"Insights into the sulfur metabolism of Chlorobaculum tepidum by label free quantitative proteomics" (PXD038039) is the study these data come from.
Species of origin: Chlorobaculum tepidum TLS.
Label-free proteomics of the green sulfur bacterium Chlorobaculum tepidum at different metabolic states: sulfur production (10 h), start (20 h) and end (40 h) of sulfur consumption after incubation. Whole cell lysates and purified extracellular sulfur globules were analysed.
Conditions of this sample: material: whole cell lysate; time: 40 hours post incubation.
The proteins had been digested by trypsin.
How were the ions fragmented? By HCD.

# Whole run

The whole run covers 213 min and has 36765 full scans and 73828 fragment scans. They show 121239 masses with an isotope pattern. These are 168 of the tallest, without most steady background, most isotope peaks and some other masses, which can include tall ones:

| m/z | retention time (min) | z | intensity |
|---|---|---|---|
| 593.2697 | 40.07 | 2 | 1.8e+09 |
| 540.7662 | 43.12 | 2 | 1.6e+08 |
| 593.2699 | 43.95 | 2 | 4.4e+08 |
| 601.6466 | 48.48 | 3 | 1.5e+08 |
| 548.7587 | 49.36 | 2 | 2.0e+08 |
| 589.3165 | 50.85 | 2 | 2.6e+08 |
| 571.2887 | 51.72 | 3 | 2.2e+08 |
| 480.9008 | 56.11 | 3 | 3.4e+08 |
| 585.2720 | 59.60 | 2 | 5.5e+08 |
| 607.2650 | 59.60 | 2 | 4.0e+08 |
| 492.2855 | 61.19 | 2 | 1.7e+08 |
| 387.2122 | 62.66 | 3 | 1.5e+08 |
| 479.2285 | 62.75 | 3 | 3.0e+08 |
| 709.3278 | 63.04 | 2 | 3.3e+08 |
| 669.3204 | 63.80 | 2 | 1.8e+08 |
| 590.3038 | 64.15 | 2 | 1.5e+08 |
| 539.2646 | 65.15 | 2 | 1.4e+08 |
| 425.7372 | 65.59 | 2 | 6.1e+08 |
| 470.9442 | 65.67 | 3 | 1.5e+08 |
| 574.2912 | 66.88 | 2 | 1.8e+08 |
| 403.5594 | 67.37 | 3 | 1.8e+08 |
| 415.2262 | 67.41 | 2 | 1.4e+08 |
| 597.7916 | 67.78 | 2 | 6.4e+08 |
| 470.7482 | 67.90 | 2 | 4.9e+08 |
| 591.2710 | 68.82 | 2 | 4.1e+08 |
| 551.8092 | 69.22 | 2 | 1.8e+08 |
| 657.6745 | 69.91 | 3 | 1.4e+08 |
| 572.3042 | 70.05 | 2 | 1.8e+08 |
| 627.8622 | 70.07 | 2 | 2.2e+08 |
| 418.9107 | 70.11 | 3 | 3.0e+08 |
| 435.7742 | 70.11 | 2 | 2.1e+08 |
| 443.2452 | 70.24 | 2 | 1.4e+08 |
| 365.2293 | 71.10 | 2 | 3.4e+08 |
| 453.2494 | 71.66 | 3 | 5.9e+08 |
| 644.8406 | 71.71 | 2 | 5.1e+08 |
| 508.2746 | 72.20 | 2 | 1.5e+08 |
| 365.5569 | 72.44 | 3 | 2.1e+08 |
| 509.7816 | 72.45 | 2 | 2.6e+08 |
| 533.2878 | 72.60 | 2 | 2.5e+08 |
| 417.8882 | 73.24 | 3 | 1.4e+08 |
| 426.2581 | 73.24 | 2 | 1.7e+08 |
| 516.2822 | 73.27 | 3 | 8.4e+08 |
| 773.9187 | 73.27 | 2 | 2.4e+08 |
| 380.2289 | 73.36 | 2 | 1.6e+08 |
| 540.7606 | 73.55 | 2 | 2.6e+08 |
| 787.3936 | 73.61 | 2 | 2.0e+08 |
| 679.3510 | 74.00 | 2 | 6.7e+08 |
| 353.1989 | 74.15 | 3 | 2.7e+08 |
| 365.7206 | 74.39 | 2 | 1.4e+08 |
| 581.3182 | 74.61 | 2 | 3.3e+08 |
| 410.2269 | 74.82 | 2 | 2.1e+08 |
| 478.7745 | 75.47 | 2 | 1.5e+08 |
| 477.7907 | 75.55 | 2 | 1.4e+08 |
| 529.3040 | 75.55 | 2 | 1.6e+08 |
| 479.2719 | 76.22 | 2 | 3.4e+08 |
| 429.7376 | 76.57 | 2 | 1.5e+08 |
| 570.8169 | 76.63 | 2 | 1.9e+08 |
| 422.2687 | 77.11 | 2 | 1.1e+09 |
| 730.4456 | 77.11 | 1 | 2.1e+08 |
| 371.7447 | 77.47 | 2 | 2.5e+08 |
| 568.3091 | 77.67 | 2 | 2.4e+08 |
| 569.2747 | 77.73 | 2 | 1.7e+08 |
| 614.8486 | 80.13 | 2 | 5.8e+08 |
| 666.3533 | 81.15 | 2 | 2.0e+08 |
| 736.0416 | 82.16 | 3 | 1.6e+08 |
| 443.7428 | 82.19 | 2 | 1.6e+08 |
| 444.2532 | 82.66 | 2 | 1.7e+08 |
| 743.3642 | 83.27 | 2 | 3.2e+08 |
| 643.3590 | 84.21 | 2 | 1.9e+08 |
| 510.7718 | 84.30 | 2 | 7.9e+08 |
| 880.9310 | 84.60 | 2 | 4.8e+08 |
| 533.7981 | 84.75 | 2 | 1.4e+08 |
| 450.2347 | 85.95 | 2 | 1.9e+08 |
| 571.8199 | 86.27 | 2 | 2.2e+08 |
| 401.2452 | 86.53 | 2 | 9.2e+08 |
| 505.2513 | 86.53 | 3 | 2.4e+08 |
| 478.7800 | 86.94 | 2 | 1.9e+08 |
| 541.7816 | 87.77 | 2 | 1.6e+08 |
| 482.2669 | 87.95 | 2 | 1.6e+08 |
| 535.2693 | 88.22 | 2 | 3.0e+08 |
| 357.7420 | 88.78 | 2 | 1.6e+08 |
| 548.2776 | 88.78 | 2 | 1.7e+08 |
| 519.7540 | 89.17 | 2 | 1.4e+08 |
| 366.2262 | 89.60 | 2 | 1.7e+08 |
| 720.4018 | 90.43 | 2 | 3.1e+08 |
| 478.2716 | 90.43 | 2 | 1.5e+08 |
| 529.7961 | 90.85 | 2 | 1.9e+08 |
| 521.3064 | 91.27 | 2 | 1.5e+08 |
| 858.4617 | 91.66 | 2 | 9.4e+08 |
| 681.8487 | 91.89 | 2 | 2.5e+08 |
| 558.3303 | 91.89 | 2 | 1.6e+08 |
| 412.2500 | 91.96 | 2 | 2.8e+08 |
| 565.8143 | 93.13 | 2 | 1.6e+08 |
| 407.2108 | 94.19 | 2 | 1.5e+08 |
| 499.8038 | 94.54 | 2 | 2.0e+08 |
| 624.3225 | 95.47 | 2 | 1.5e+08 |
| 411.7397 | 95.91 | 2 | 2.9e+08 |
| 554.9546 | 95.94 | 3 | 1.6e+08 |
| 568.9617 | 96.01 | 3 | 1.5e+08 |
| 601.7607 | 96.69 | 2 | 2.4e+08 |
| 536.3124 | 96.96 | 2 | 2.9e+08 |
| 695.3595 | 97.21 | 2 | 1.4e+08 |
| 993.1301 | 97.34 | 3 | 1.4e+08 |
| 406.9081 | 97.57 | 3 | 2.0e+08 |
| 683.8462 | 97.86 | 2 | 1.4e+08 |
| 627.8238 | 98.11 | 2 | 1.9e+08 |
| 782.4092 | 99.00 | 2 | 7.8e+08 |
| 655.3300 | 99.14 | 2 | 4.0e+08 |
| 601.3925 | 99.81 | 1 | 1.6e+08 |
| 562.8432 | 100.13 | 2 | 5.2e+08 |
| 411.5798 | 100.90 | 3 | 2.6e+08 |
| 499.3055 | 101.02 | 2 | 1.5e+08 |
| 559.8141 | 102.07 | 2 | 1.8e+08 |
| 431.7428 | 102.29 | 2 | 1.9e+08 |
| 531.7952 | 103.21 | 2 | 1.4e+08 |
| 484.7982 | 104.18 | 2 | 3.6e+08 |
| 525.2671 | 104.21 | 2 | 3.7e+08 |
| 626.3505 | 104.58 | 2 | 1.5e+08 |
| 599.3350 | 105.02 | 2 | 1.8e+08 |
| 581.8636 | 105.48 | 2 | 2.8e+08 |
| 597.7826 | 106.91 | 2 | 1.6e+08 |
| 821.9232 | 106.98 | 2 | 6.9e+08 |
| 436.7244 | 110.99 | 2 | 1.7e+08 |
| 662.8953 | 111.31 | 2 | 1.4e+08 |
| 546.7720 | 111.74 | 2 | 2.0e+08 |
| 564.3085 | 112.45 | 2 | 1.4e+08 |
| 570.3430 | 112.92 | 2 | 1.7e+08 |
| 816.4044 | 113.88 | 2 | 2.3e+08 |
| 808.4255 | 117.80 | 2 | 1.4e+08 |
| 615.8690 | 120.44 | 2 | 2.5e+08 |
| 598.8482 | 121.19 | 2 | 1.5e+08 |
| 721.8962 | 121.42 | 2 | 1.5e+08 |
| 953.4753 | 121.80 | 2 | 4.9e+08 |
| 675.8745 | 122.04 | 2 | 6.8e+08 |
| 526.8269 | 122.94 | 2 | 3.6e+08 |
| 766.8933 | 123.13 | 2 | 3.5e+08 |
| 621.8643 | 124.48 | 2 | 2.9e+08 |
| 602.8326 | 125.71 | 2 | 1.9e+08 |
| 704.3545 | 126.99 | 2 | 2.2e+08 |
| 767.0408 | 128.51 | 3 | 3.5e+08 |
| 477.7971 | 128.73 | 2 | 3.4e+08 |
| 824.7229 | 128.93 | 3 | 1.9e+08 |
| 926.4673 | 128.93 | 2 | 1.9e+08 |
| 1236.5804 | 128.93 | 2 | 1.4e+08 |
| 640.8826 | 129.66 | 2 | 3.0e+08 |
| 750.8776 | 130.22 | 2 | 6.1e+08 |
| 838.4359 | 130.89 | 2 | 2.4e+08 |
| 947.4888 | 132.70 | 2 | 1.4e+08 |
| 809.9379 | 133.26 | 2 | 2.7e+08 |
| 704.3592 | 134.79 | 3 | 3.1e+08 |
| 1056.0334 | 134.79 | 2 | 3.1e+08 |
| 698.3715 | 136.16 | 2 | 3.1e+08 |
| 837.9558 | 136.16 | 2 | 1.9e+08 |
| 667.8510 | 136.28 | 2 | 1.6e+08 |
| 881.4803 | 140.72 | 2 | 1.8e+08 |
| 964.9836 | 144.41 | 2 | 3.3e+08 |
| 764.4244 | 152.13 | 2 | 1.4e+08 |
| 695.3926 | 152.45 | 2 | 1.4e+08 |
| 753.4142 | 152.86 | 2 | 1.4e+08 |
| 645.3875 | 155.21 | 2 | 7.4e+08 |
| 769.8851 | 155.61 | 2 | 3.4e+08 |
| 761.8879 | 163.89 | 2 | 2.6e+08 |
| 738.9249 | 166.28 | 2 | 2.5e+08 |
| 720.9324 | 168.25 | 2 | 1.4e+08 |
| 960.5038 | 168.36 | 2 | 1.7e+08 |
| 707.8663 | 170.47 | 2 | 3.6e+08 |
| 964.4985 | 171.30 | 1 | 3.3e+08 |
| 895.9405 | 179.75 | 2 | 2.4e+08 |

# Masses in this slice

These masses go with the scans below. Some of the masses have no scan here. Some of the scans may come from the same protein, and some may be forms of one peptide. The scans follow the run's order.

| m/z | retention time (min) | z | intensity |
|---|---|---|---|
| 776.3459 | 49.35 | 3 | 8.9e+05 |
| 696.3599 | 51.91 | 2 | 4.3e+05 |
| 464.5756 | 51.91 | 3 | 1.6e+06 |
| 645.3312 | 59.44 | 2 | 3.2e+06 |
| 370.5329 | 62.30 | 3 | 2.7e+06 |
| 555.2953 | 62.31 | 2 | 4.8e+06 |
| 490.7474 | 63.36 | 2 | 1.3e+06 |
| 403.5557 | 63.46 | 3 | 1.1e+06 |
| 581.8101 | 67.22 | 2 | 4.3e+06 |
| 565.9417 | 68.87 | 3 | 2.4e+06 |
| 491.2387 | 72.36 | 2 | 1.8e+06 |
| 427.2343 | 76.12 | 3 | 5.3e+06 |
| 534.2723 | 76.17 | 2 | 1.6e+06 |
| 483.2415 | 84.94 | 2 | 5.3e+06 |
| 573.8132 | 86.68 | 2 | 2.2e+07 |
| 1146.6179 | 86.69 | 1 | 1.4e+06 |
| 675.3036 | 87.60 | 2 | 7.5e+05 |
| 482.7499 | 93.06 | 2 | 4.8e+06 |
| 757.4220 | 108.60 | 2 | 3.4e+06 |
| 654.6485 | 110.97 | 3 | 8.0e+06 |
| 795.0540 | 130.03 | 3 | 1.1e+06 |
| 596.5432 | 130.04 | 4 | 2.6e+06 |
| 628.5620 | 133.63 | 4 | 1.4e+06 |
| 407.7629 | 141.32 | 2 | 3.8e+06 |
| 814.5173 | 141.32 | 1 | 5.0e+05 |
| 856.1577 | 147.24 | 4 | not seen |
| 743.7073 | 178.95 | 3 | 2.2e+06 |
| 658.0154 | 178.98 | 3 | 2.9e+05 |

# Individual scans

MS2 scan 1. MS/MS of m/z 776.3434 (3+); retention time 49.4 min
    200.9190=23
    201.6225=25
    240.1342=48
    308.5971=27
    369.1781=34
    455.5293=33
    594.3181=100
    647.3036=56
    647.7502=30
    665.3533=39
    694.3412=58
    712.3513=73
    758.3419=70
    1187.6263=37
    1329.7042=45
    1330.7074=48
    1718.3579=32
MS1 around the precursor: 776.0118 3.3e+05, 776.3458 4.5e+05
What it could be: unknown

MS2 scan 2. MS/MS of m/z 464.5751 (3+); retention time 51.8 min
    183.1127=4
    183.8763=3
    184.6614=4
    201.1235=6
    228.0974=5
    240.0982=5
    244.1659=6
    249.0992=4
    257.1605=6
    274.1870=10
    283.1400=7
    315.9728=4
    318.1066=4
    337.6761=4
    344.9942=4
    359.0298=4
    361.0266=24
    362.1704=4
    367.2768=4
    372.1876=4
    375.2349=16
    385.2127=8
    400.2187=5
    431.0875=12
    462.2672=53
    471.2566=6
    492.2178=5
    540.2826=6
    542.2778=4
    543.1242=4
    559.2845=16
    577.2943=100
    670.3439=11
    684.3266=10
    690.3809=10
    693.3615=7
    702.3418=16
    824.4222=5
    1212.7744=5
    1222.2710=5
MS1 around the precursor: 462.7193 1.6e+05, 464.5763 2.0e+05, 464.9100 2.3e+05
What it could be:
1) GDKVASGSIDSTVR | 0.99
Assignments: 577.29 is y5 | 462.27 is y4 | 559.28 is y5-H2O | 702.34 is b8 | 375.23 is y3 | 684.33 is b8-H2O | 690.38 is y6 | 274.19 is y2 | 283.14 is b3-H2O | 201.12 is internal-SI | 540.28 is b6-H2O | 257.16 is y2-NH3 | 471.26 is b5 | 400.22 is b4 | 183.11 is internal-SI-H2O

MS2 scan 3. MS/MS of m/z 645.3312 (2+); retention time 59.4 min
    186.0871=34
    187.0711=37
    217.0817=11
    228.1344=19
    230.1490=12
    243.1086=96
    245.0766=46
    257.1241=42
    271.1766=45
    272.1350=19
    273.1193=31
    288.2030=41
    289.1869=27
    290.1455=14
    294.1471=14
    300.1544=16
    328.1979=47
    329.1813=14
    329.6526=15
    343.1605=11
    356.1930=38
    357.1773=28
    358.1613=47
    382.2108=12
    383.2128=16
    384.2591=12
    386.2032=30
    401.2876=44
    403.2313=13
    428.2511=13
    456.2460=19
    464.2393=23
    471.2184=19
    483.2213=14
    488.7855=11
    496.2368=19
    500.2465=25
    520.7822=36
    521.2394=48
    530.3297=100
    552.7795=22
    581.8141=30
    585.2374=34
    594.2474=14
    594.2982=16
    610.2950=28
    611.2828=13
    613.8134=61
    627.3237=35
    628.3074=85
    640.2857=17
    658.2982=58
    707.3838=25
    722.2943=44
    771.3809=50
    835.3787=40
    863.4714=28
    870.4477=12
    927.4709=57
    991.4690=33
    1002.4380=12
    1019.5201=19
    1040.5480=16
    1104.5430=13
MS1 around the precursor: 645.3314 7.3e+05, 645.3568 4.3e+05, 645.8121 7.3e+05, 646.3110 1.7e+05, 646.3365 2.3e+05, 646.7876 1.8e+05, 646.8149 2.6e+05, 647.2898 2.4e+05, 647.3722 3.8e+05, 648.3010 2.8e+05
What it could be: unknown
Several fragments fit a peptide of similar m/z: GEIGVLHGSM[+15.9949]M[+15.9949]K/2 at m/z 645.81, with 187.07 is b2 | 294.15 is y2 | 300.15 is b3 | 357.18 is b4 | 456.25 is b5 | 585.24 is y5 | 722.29 is y6 | 835.38 is y7 | 991.47 is y9

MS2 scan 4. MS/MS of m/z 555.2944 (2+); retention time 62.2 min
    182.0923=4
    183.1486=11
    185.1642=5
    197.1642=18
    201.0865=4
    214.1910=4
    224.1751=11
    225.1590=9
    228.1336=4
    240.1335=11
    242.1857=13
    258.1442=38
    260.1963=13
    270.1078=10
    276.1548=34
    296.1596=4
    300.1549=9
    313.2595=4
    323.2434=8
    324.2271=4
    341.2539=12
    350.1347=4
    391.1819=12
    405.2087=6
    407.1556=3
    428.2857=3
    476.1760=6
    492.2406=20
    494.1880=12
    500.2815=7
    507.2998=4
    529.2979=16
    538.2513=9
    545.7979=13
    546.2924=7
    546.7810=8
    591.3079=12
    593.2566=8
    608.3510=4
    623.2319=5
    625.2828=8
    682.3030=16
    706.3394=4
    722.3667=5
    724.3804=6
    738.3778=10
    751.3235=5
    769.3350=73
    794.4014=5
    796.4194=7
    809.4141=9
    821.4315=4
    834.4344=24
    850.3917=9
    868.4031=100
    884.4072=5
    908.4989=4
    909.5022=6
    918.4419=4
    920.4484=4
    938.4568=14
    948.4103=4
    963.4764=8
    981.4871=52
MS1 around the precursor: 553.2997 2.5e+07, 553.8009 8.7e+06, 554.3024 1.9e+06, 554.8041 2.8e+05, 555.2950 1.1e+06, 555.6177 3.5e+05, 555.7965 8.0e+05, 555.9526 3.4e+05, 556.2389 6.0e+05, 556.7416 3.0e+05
What it could be:
1) KLVSGSFDEK | 0.99
Assignments: 868.40 is y8 | 769.34 is y7 | 981.49 is y9 | 258.14 is y2-H2O | 276.15 is y2 | 834.43 is b8 | 682.30 is y6 | 242.19 is b2 | 341.25 is b3 | 391.18 is y3 | 224.18 is b2-H2O | 225.16 is b2-NH3 | 850.39 is y8-H2O | 538.25 is y4 | 323.24 is b3-H2O | 625.28 is y5 | 546.78 is parent-NH3++ | 963.48 is b9 | 546.29 is parent-H2O++ | 751.32 is y7-H2O | 313.26 is a3 | 324.23 is b3-NH3 | 350.13 is internal-SFD | 214.19 is a2 | 407.16 is internal-GSFD | 428.29 is b4
Probable second peptide in the scan: AVEAFVSGNSK/2 at m/z 554.79, with 300.15 is b3 | 405.21 is y4 | 492.24 is y5 | 591.31 is y6 | 738.38 is y7 | 809.41 is y8 | 938.46 is y9

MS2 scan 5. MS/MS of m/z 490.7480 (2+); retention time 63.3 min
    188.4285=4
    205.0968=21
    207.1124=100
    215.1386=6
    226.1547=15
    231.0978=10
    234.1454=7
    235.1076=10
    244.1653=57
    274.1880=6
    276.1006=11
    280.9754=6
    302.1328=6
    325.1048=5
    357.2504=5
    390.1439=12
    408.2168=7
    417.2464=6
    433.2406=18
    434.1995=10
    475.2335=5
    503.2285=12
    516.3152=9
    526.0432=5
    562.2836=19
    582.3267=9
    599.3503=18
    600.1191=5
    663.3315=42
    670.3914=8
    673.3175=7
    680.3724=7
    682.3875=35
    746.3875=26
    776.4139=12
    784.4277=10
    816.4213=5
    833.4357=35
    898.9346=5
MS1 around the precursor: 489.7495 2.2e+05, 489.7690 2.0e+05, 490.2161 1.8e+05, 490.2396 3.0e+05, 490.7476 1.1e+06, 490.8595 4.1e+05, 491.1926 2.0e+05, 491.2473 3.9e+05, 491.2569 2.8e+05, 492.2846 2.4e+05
What it could be:
1) SFM[+15.9949]QNLPK | 0.99
Assignments: 207.11 is a2 | 244.17 is y2 | 682.39 is y6-CH4SO | 746.39 is y6 | 599.35 is y5 | 226.15 is y2-H2O | 503.23 is internal-M[+15.9949]QNL | 390.14 is internal-M[+15.9949]QN | 235.11 is b2 | 582.33 is y5-NH3 | 357.25 is y3
Probable second peptide in the scan: FGLTEAQSK/2 at m/z 490.75, with 205.10 is b2 | 234.15 is y2 | 433.24 is y4 | 562.28 is y5 | 663.33 is y6 | 776.41 is y7 | 833.44 is y8

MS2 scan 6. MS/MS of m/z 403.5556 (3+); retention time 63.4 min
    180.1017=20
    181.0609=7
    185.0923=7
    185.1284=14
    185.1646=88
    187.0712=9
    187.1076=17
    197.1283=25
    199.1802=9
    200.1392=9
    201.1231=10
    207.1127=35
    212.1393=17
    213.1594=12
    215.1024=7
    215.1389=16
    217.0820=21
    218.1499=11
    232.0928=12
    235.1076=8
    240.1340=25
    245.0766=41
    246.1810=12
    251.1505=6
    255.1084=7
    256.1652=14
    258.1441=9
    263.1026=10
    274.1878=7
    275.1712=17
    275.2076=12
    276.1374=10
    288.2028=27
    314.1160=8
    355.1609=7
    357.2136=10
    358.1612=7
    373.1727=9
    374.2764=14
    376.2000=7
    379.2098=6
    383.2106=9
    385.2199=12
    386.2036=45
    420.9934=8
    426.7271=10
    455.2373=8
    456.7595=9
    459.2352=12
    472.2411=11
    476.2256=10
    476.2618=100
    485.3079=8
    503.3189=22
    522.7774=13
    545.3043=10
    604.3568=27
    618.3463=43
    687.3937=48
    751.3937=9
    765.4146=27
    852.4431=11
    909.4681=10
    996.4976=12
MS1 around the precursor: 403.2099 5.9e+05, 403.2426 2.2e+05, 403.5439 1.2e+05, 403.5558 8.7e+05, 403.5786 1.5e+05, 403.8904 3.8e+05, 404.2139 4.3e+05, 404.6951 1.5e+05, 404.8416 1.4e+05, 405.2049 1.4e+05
What it could be:
1) LVSGSFDEKVK | 0.99
Assignments: 185.16 is a2 | 618.35 is y5 | 765.41 is y6 | 503.32 is y4 | 374.28 is y3 | 522.78 is b10-H2O++ | 996.50 is y9 | 246.18 is y2 | 213.16 is b2 | 232.09 is internal-SGS | 472.24 is internal-DEKV | 852.44 is y7 | 909.47 is y8 | 426.73 is y7++ | 357.21 is b4 | 373.17 is internal-DEK | 383.21 is y6++ | 455.24 is y8++ | 485.31 is y4-H2O | 355.16 is internal-DEK-H2O
Probable second peptide in the scan: VDEIM[+15.9949]KPGFR/3 at m/z 403.21, with 215.10 is b2 | 379.21 is y3 | 476.26 is y4 | 604.36 is y5 | 751.39 is y6

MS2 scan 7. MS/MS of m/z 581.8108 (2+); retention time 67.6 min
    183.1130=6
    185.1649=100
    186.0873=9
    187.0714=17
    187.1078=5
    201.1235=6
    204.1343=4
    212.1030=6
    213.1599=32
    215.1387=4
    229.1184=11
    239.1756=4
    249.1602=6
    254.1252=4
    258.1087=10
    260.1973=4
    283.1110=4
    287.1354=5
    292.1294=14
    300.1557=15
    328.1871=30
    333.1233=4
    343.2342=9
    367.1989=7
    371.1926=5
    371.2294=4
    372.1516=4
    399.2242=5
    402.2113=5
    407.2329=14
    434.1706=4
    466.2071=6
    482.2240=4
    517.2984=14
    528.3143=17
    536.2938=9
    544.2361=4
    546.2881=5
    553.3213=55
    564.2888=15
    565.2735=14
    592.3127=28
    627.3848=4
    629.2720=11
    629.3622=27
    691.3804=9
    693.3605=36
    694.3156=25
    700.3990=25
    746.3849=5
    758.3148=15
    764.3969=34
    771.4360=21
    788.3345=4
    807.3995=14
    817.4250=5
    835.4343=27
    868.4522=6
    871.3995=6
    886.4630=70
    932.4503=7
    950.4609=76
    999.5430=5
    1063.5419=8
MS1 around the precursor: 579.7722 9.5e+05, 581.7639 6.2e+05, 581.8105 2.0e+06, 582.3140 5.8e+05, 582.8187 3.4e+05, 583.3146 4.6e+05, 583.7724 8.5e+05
What it could be:
1) VLDAATGQM[+15.9949]LK | 0.99
Assignments: 185.16 is a2 | 950.46 is y9 | 886.46 is y9-CH4SO | 693.36 is y6 | 764.40 is y7 | 213.16 is b2 | 328.19 is b3 | 592.31 is y5 | 835.43 is y8 | 629.36 is y6-CH4SO | 700.40 is y7-CH4SO | 771.44 is y8-CH4SO | 187.07 is internal-DA | 528.31 is y5-CH4SO | 300.16 is internal-LDA | 407.23 is y3 | 229.12 is internal-LD | 258.11 is internal-DAA | 186.09 is internal-GQ | 343.23 is y3-CH4SO | 1063.54 is y10 | 932.45 is y9-H2O | 201.12 is internal-LD-CO | 371.19 is internal-LDAA | 999.54 is y10-CH4SO | 287.14 is internal-TGQ | 817.43 is y8-H2O | 746.38 is y7-H2O | 399.22 is b4 | 333.12 is internal-GQM[+15.9949] | 260.20 is y2 | 434.17 is internal-TGQM[+15.9949] | 371.23 is a4

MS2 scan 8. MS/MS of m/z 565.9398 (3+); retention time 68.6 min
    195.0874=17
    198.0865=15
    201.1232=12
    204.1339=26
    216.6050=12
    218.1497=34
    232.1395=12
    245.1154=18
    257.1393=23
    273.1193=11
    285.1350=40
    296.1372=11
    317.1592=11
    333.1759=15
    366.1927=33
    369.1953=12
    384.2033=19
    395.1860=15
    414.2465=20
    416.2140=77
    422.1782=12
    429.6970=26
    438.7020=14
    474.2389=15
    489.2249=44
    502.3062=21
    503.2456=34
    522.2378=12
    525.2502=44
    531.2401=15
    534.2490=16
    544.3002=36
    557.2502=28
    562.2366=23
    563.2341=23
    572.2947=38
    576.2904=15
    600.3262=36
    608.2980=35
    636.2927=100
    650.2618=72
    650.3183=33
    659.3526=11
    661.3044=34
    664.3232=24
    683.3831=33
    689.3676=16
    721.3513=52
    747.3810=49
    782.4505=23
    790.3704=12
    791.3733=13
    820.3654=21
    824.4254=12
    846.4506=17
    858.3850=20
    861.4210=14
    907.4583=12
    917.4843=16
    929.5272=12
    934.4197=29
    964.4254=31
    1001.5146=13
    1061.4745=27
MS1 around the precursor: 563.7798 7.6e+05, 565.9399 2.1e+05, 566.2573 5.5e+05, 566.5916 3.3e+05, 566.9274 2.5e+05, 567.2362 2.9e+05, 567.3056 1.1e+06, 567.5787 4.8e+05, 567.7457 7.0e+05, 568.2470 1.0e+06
What it could be:
1) GHTHEVQSVAFSPDGK | 0.99
Assignments: 416.21 is y4 | 721.35 is y7 | 503.25 is y5 | 661.30 is b6 | 650.32 is y6 | 204.13 is y2 | 429.70 is b8-H2O++ | 562.24 is b5 | 858.39 is b8-H2O | 195.09 is b2 | 395.19 is b7++ | 438.70 is b8++ | 907.46 is y9 | 296.14 is b3
Probable second peptide in the scan: RM[+15.9949]QGFPGSGISDDDAK/3 at m/z 566.26, with 218.15 is y2 | 333.18 is y3 | 489.22 is b4 | 563.23 is y5 | 636.29 is b5 | 650.26 is y6 | 790.37 is b7 | 820.37 is y8 | 934.42 is b9 | 964.43 is y10 | 1061.47 is y11

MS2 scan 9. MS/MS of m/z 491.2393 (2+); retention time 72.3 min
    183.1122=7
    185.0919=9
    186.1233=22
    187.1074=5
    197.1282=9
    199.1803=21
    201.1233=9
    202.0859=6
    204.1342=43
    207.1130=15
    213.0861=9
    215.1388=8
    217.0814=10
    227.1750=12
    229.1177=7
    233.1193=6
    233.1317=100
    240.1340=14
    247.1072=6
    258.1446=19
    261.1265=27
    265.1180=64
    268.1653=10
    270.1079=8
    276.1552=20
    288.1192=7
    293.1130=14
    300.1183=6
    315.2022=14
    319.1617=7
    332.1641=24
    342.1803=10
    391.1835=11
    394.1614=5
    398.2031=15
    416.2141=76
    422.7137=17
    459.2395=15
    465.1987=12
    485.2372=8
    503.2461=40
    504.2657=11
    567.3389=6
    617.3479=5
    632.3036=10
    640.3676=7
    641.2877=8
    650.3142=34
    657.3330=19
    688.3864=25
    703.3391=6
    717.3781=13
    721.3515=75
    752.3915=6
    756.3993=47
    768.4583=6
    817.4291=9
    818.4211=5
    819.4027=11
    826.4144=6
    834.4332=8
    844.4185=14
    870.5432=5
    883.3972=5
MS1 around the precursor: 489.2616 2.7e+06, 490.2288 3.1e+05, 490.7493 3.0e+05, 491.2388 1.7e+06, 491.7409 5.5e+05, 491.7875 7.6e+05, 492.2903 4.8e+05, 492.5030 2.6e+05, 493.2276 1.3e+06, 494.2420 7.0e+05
What it could be:
1) M[+15.9949]IAFSPDGK | 0.99
Assignments: 233.13 is a2 | 416.21 is y4 | 721.35 is y7 | 204.13 is y2 | 503.25 is y5 | 650.31 is y6 | 261.13 is b2 | 332.16 is b3 | 186.12 is y2-H2O | 459.24 is parent-CH4SO++ | 398.20 is y4-H2O | 632.30 is y6-H2O | 268.17 is b3-CH4SO | 197.13 is b2-CH4SO | 185.09 is internal-SP | 213.09 is internal-PD | 834.43 is y8 | 485.24 is y5-H2O | 270.11 is internal-PDG | 319.16 is y3 | 300.12 is internal-SPD | 703.34 is y7-H2O | 187.11 is y2-NH3

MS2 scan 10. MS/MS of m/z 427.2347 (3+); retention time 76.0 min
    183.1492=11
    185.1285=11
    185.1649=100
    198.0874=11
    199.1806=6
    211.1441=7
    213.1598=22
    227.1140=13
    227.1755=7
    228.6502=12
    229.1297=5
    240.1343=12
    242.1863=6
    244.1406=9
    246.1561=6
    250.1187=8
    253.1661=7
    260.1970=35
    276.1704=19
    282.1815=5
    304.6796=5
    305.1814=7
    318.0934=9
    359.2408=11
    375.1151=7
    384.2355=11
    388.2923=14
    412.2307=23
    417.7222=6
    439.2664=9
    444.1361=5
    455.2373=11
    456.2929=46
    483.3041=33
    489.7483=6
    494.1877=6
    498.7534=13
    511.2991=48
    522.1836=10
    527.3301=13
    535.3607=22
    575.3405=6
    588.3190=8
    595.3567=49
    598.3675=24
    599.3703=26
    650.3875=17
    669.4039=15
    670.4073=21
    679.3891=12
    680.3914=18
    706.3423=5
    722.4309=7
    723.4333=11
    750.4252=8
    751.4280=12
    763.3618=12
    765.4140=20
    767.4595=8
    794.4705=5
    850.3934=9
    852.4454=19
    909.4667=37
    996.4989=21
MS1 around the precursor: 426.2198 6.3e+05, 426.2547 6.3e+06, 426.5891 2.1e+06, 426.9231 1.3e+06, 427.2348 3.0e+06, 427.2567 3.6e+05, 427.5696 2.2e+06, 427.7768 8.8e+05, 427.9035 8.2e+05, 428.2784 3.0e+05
What it could be:
1) VIASGSDDFKIK | 0.99
Assignments: 185.16 is a2 | 909.47 is y8 | 260.20 is y2 | 213.16 is b2 | 535.36 is y4 | 996.50 is y9 | 765.41 is y6 | 852.45 is y7 | 650.39 is y5 | 388.29 is y3 | 498.75 is y9++ | 455.24 is y8++ | 318.09 is internal-SDD | 375.12 is internal-GSDD | 489.75 is y9-H2O++ | 242.19 is y2-H2O | 417.72 is y7-H2O++

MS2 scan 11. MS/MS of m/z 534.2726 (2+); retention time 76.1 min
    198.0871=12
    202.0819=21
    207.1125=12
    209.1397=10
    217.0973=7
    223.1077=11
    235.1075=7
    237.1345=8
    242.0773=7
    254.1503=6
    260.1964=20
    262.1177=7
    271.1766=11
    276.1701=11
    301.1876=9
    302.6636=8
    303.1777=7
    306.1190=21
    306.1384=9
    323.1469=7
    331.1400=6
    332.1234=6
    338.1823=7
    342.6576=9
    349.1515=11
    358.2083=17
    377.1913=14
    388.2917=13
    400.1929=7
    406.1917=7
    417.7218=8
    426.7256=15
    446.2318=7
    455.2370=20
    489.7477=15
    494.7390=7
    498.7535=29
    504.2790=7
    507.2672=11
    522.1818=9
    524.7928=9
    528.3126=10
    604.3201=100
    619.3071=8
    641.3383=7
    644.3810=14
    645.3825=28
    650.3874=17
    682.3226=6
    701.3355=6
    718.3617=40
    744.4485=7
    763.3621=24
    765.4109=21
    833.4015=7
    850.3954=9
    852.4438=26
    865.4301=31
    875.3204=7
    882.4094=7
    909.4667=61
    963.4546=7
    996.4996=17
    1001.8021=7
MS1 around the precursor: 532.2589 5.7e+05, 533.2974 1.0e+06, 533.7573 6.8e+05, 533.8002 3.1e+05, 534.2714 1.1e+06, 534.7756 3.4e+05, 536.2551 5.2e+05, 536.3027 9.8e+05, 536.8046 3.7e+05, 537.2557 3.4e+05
Against scan 10, the neutral mass is about 212.15 Da lighter. Shared peaks include that scan's y3, y5, y6, y7, y8, y8++, y9 and y9++.
What it could be:
1) ASGSDDFKIK | 0.99
Assignments: 909.47 is y8 | 498.75 is y9++ | 852.44 is y7 | 765.41 is y6 | 260.20 is y2 | 455.24 is y8++ | 650.39 is y5 | 996.50 is y9 | 489.75 is y9-H2O++ | 426.73 is y7++ | 388.29 is y3 | 198.09 is b3-H2O | 417.72 is y7-H2O++ | 504.28 is internal-DFKI | 446.23 is y8-H2O++

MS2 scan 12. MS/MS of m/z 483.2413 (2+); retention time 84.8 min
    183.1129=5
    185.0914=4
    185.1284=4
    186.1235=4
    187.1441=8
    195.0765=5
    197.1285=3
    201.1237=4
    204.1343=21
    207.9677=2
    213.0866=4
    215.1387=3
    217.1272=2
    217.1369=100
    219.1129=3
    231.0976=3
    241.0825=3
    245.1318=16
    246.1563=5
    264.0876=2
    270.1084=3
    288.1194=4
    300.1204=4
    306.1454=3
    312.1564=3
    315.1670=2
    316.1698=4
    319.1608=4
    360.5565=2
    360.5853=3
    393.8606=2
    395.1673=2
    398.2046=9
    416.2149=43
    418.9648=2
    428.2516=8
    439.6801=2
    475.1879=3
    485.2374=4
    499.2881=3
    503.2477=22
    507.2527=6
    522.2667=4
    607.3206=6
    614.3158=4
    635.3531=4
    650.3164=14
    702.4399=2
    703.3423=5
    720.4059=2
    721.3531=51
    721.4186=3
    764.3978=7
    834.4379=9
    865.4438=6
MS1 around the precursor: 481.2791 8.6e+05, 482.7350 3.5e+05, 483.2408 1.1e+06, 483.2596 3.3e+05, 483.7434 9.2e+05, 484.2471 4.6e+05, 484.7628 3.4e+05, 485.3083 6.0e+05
Relative to scan 9, the neutral mass is about 16.00 Da lighter. Shared peaks include scan 9's y2, y3, y4, y5, y6, y7 and y8. Shifted by that mass: scan 9's b2 to 245.13, b3 to 316.17.
What it could be:
1) MIAFSPDGK | 0.99
Assignments: 217.14 is a2 | 721.35 is y7 | 416.21 is y4 | 503.25 is y5 | 204.13 is y2 | 245.13 is b2 | 650.32 is y6 | 398.20 is y4-H2O | 834.44 is y8 | 703.34 is y7-H2O | 316.17 is b3 | 485.24 is y5-H2O | 213.09 is internal-PD | 300.12 is internal-SPD | 185.09 is internal-SP | 185.13 is internal-IA | 319.16 is y3 | 186.12 is y2-H2O | 219.11 is internal-AF | 270.11 is internal-PDG | 306.15 is internal-AFS

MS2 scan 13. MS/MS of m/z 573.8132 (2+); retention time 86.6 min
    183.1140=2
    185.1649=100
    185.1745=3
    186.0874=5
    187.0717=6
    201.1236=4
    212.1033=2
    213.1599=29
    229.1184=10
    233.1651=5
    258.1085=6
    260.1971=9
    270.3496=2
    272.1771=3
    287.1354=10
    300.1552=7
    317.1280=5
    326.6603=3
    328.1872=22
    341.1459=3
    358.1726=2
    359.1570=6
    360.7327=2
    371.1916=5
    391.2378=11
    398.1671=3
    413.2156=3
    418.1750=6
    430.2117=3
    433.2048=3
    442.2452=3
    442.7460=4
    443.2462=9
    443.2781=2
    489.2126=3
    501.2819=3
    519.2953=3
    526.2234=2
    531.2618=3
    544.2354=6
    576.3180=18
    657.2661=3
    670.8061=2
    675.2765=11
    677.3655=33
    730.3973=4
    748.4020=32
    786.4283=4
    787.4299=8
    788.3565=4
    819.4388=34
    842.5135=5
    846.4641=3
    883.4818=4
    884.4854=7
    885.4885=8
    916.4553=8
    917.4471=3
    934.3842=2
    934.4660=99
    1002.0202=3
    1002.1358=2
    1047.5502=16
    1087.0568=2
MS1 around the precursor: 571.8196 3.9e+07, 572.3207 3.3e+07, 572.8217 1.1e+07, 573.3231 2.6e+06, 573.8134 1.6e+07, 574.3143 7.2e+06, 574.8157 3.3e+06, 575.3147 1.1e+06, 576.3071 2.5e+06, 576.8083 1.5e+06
Relative to scan 7, this peptide measures about 16.00 Da lighter. The peaks in common include that scan's b2, b3 and y2. Shifted by that mass: that scan's y3 to 391.24, y5 to 576.32, y6 to 677.37, y7 to 748.40, y8 to 819.44.
What it could be:
1) VLDAATGQMLK | 0.99
Assignments: 185.16 is a2 | 934.47 is y9 | 819.44 is y8 | 677.37 is y6 | 748.40 is y7 | 213.16 is b2 | 328.19 is b3 | 576.32 is y5 | 1047.55 is y10 | 391.24 is y3 | 287.14 is internal-TGQ | 229.12 is internal-LD | 260.20 is y2 | 916.46 is y9-H2O | 300.16 is internal-LDA | 258.11 is internal-DAA | 418.18 is internal-TGQM | 359.16 is internal-DAAT | 187.07 is internal-DA | 317.13 is internal-GQM | 371.19 is internal-LDAA | 186.09 is internal-GQ | 730.40 is y7-H2O | 201.12 is internal-LD-CO | 917.45 is y9-NH3 | 519.30 is y4 | 501.28 is y4-H2O | 430.21 is internal-GQML | 358.17 is internal-ATGQ

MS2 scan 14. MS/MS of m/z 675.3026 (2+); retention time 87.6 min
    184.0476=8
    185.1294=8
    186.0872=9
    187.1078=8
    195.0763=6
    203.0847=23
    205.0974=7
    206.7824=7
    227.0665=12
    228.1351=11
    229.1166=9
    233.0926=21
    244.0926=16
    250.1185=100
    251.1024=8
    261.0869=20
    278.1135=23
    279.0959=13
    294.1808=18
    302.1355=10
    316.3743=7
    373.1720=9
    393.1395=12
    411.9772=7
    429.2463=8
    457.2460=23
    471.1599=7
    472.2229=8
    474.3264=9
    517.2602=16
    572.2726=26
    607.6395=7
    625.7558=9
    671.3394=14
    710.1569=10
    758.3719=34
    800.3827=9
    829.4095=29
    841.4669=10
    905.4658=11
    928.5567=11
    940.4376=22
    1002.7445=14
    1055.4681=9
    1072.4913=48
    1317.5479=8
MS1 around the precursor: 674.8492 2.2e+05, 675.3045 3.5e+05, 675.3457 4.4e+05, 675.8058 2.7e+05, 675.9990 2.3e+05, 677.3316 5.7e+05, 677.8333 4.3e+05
What it could be:
1) NYDQASVDYFK | 0.99
Assignments: 250.12 is a2 | 1072.49 is y9 | 758.37 is y6 | 829.41 is y7 | 572.27 is y4 | 278.11 is b2 | 457.25 is y3 | 940.44 is y8-NH3 | 261.09 is b2-NH3 | 294.18 is y2 | 244.09 is internal-DQ | 671.34 is y5 | 279.10 is internal-YD | 393.14 is b3 | 302.14 is internal-SVD | 373.17 is internal-ASVD | 1055.47 is y9-NH3 | 251.10 is internal-YD-CO | 187.11 is internal-SV

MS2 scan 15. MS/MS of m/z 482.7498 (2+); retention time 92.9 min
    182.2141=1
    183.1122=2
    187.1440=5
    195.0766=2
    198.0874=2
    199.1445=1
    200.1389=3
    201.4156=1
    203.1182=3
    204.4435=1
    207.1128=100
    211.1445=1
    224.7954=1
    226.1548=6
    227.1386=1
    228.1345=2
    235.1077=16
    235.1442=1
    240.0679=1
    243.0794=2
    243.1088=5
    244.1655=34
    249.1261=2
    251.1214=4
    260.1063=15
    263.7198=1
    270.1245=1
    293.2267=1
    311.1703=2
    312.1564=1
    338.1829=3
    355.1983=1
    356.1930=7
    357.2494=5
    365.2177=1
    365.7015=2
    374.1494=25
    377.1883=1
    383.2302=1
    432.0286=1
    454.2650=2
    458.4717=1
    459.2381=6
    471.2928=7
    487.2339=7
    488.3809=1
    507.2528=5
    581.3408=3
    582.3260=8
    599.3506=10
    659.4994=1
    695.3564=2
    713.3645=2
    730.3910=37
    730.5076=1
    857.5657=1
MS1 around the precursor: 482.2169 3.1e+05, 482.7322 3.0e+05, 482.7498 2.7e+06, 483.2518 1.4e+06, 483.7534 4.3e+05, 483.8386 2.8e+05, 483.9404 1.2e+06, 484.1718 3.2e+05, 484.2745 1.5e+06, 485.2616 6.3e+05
Against scan 5, the neutral mass is about 16.00 Da lighter. Shared peaks include scan 5's b2, y2, y3 and y5. Shifted by that mass: that scan's y6 to 730.39.
What it could be:
1) SFMQNLPK | 0.99
Assignments: 207.11 is a2 | 730.39 is y6 | 244.17 is y2 | 374.15 is internal-MQN | 235.11 is b2 | 260.11 is internal-MQ | 599.35 is y5 | 582.33 is y5-NH3 | 487.23 is internal-MQNL | 356.19 is internal-QNL | 471.29 is y4 | 226.15 is y2-H2O | 243.11 is internal-QN | 357.25 is y3 | 200.14 is internal-NL-CO | 454.27 is y4-NH3 | 713.36 is y6-NH3 | 228.13 is internal-NL | 365.70 is y6++ | 227.14 is y2-NH3 | 211.14 is internal-LP

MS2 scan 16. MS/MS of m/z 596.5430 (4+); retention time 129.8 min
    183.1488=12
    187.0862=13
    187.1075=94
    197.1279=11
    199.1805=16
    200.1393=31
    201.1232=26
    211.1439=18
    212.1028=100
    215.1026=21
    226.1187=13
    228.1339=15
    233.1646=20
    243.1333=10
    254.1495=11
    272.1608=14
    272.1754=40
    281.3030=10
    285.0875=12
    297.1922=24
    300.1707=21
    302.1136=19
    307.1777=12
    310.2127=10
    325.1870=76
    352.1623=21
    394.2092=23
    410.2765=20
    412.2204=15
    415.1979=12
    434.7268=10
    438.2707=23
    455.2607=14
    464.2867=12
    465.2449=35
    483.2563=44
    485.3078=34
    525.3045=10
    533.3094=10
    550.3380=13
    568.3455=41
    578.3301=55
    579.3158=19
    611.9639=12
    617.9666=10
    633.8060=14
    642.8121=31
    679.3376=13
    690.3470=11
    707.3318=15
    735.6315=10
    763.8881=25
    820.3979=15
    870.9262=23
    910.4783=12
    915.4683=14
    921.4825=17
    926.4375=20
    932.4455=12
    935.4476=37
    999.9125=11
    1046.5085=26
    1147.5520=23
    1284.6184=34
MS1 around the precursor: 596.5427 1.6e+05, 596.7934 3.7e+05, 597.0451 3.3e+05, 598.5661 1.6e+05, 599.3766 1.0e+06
What it could be:
1) LWDVETGNAIHTMSGHTTWVK | 0.99
Assignments: 272.18 is a2 | 935.45 is y17++ | 1284.62 is y11 | 642.81 is y11++ | 1046.51 is y9 | 1147.55 is y10 | 870.93 is y16++ | 300.17 is b2 | 926.44 is y17-H2O++ | 820.40 is y15++ | 633.81 is y11-H2O++ | 915.47 is y8 | 415.20 is b3 | 690.35 is y12-H2O++ | 533.31 is y4

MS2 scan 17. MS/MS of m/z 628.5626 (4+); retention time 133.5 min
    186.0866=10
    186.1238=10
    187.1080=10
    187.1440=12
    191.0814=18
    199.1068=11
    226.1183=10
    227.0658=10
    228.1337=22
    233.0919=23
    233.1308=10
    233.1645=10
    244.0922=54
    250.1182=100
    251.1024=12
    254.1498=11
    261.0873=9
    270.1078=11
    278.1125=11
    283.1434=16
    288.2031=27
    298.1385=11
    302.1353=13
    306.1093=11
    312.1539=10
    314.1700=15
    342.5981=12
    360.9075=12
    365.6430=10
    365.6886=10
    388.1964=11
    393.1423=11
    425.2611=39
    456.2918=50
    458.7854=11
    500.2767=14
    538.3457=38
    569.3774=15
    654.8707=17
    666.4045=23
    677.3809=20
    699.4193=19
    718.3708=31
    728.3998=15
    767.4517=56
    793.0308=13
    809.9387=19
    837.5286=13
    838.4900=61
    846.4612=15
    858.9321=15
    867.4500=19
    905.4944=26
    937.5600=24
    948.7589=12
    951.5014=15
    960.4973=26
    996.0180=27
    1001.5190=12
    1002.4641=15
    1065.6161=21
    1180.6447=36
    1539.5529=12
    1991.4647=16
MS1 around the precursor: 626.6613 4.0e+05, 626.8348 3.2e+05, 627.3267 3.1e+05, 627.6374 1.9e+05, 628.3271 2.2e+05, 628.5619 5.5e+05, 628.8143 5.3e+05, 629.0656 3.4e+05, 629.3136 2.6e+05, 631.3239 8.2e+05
What it could be:
1) NYDQASVDYFKDQVATQIHIR | 0.99
Assignments: 250.12 is a2 | 838.49 is y7 | 767.45 is y6 | 244.09 is internal-DQ | 425.26 is y3 | 538.35 is y4 | 1180.64 is y10 | 996.02 is y17++ | 288.20 is y2 | 960.50 is y16++ | 937.56 is y8 | 666.40 is y5 | 228.13 is internal-QV | 1065.62 is y9 | 809.94 is y13++ | 867.45 is y14++ | 654.87 is y11++ | 728.40 is y12++ | 858.93 is y14-NH3++ | 951.50 is y16-H2O++ | 302.14 is internal-SVD | 278.11 is b2 | 393.14 is b3 | 187.11 is internal-SV | 261.09 is b2-NH3

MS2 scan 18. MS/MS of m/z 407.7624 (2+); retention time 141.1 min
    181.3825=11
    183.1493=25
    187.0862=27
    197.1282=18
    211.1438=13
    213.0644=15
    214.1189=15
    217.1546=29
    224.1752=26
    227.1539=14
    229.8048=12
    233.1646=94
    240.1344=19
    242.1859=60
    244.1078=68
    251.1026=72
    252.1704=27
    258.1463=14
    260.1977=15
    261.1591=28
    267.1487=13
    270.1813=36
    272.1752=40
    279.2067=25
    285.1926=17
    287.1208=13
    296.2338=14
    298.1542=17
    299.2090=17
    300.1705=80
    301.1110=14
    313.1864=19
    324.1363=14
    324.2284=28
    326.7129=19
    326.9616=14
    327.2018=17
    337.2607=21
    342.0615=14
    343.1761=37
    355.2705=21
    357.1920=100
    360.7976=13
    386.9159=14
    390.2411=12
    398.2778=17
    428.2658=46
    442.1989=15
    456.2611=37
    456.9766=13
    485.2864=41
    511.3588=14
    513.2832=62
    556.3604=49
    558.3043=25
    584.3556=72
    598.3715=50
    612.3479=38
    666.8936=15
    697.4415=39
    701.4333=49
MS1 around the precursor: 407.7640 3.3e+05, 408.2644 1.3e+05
What it could be:
1) IKLWGVV | 0.95
Assignments: 242.19 is b2 | 598.37 is b5 | 701.43 is y6 | 697.44 is b6 | 217.15 is y2 | 224.18 is b2-H2O | 337.26 is b3-H2O | 355.27 is b3

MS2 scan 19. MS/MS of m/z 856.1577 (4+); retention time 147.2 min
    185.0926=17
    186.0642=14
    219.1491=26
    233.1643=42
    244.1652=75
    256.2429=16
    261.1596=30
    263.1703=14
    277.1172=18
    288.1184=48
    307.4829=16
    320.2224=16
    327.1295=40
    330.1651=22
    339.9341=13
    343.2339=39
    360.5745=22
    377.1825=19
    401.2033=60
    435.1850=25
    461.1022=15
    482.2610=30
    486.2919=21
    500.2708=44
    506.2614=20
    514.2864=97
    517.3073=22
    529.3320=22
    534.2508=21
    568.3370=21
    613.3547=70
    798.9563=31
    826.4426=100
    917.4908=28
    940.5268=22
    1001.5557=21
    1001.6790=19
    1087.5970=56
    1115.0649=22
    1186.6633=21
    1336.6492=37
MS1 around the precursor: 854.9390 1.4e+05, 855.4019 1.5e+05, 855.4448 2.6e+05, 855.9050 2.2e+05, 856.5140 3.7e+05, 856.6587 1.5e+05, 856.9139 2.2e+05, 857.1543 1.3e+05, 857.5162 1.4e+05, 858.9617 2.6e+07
What it could be: no peptide assigned

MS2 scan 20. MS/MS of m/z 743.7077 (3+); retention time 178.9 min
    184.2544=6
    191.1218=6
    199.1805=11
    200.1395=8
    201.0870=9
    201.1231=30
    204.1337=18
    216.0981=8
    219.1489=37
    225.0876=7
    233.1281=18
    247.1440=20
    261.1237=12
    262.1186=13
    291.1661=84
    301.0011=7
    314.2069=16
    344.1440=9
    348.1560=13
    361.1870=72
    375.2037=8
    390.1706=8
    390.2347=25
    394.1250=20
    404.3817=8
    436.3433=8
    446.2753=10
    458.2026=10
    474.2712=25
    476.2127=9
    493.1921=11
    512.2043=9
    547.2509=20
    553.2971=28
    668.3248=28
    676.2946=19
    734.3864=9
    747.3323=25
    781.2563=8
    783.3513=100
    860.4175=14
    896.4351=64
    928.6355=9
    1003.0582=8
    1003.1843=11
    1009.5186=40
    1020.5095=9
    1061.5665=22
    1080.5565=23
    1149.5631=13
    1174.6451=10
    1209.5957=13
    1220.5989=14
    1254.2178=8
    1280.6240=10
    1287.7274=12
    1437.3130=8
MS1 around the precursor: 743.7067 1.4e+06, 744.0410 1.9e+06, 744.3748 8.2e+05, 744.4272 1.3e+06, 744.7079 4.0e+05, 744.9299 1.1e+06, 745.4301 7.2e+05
What it could be:
1) VFNLPYSQAEALIDDYVSGK | 0.99
Assignments: 783.35 is y7 | 291.17 is y3 | 361.19 is b3 | 896.44 is y8 | 1009.52 is y9 | 219.15 is a2 | 668.32 is y6 | 553.30 is y5 | 474.27 is b4 | 390.23 is y4 | 1080.56 is y10 | 547.25 is internal-PYSQA | 394.13 is internal-DDY | 247.14 is b2 | 676.29 is internal-PYSQAE | 204.13 is y2 | 233.13 is internal-PY-CO | 1220.60 is b11 | 262.12 is internal-FN | 348.16 is internal-PYS | 1209.60 is y11 | 1149.56 is b10 | 261.12 is internal-PY | 493.19 is internal-DDYV | 446.28 is a4 | 1020.51 is b9 | 201.09 is internal-AE | 344.14 is internal-IDD | 476.21 is internal-PYSQ | 734.39 is b6 | 216.10 is internal-SQ | 375.20 is internal-FNL
Probable second peptide in the scan: TVLIM[+15.9949]ELINNIAK/2 at m/z 744.43, with 201.12 is b2 | 314.21 is b3 | 1061.57 is y9 | 1174.65 is y10 | 1287.73 is y11

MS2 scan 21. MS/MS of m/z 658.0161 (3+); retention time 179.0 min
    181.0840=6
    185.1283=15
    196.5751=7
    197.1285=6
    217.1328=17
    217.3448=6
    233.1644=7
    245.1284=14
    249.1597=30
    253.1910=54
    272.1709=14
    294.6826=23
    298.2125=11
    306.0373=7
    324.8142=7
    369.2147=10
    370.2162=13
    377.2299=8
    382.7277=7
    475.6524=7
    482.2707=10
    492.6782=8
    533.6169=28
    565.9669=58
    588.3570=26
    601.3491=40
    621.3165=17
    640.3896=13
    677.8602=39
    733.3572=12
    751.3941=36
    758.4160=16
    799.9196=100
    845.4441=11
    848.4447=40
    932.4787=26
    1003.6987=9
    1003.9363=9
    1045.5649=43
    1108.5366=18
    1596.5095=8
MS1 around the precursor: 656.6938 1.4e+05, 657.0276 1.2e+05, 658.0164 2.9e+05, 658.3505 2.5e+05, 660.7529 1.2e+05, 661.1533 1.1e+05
What it could be:
1) LYPPFLYDFIDSGLRR | 0.90
Assignments: 799.92 is y13++ | 565.97 is y14+++ | 848.44 is y14++ | 677.86 is y11++ | 751.39 is y12++ | 249.16 is a2 | 533.62 is y13+++ | 588.36 is y5 | 294.68 is y5++ | 621.32 is y10++ | 733.36 is internal-PPFLYD | 482.27 is y8++

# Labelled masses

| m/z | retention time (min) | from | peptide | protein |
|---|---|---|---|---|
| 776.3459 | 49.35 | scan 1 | no label | - |
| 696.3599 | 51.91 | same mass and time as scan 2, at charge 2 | GDKVASGSIDSTVR | WD-repeat family protein (Q8KB12) |
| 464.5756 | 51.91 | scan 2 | GDKVASGSIDSTVR | WD-repeat family protein (Q8KB12) |
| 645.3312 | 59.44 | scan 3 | no label | - |
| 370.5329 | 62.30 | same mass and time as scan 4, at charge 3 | KLVSGSFDEK | WD-repeat family protein (Q8KB12) |
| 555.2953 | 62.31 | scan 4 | KLVSGSFDEK | WD-repeat family protein (Q8KB12) |
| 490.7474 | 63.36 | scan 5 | SFM[+15.9949]QNLPK | Uncharacterized protein (Q8KA88) |
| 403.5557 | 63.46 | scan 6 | LVSGSFDEKVK | WD-repeat family protein (Q8KB12) |
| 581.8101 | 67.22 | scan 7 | VLDAATGQM[+15.9949]LK | WD-repeat family protein (Q8KB12) |
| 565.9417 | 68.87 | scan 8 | GHTHEVQSVAFSPDGK | WD-repeat family protein (Q8KB12) |
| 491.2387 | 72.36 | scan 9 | M[+15.9949]IAFSPDGK | WD-repeat family protein (Q8KB12) |
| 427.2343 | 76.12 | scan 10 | VIASGSDDFKIK | WD-repeat family protein (Q8KB12) |
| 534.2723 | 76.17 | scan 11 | ASGSDDFKIK | WD-repeat family protein (Q8KB12) |
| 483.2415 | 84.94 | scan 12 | MIAFSPDGK | WD-repeat family protein (Q8KB12) |
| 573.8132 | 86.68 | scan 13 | VLDAATGQMLK | WD-repeat family protein (Q8KB12) |
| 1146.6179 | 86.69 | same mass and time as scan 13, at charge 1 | VLDAATGQMLK | WD-repeat family protein (Q8KB12) |
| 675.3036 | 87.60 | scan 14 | NYDQASVDYFK | Uncharacterized protein (Q8KA88) |
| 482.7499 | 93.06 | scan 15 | SFMQNLPK | Uncharacterized protein (Q8KA88) |
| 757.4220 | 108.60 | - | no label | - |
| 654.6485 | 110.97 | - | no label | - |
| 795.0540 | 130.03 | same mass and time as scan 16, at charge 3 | LWDVETGNAIHTMSGHTTWVK | WD-repeat family protein (Q8KB12) |
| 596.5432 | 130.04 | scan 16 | LWDVETGNAIHTMSGHTTWVK | WD-repeat family protein (Q8KB12) |
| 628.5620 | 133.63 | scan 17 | NYDQASVDYFKDQVATQIHIR | Uncharacterized protein (Q8KA88) |
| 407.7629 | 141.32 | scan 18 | IKLWGVV | WD-repeat family protein (Q8KB12) |
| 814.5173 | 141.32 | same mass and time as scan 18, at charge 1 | IKLWGVV | WD-repeat family protein (Q8KB12) |
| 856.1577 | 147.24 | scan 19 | no label | - |
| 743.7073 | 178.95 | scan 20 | VFNLPYSQAEALIDDYVSGK | Uncharacterized protein (Q8KA88) |
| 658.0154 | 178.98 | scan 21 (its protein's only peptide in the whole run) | LYPPFLYDFIDSGLRR | Nudix/MutT family protein (Q8KBI5) (rests on one peptide) |

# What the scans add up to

- Scans 2, 4, 6, 7, 8, 9, 10, 11, 12, 13, 16 and 18: 10 peptides of WD-repeat family protein (CT1986, Q8KB12). These scans cover residues 61-93, 101-114, 136-144, 241-251 and 297-329 of its 329 residues.
- Scans 5, 14, 15, 17 and 20: 4 peptides of Uncharacterized protein (CT2280, Q8KA88). These scans cover residues 37-77 and 97-104 of its 109 residues.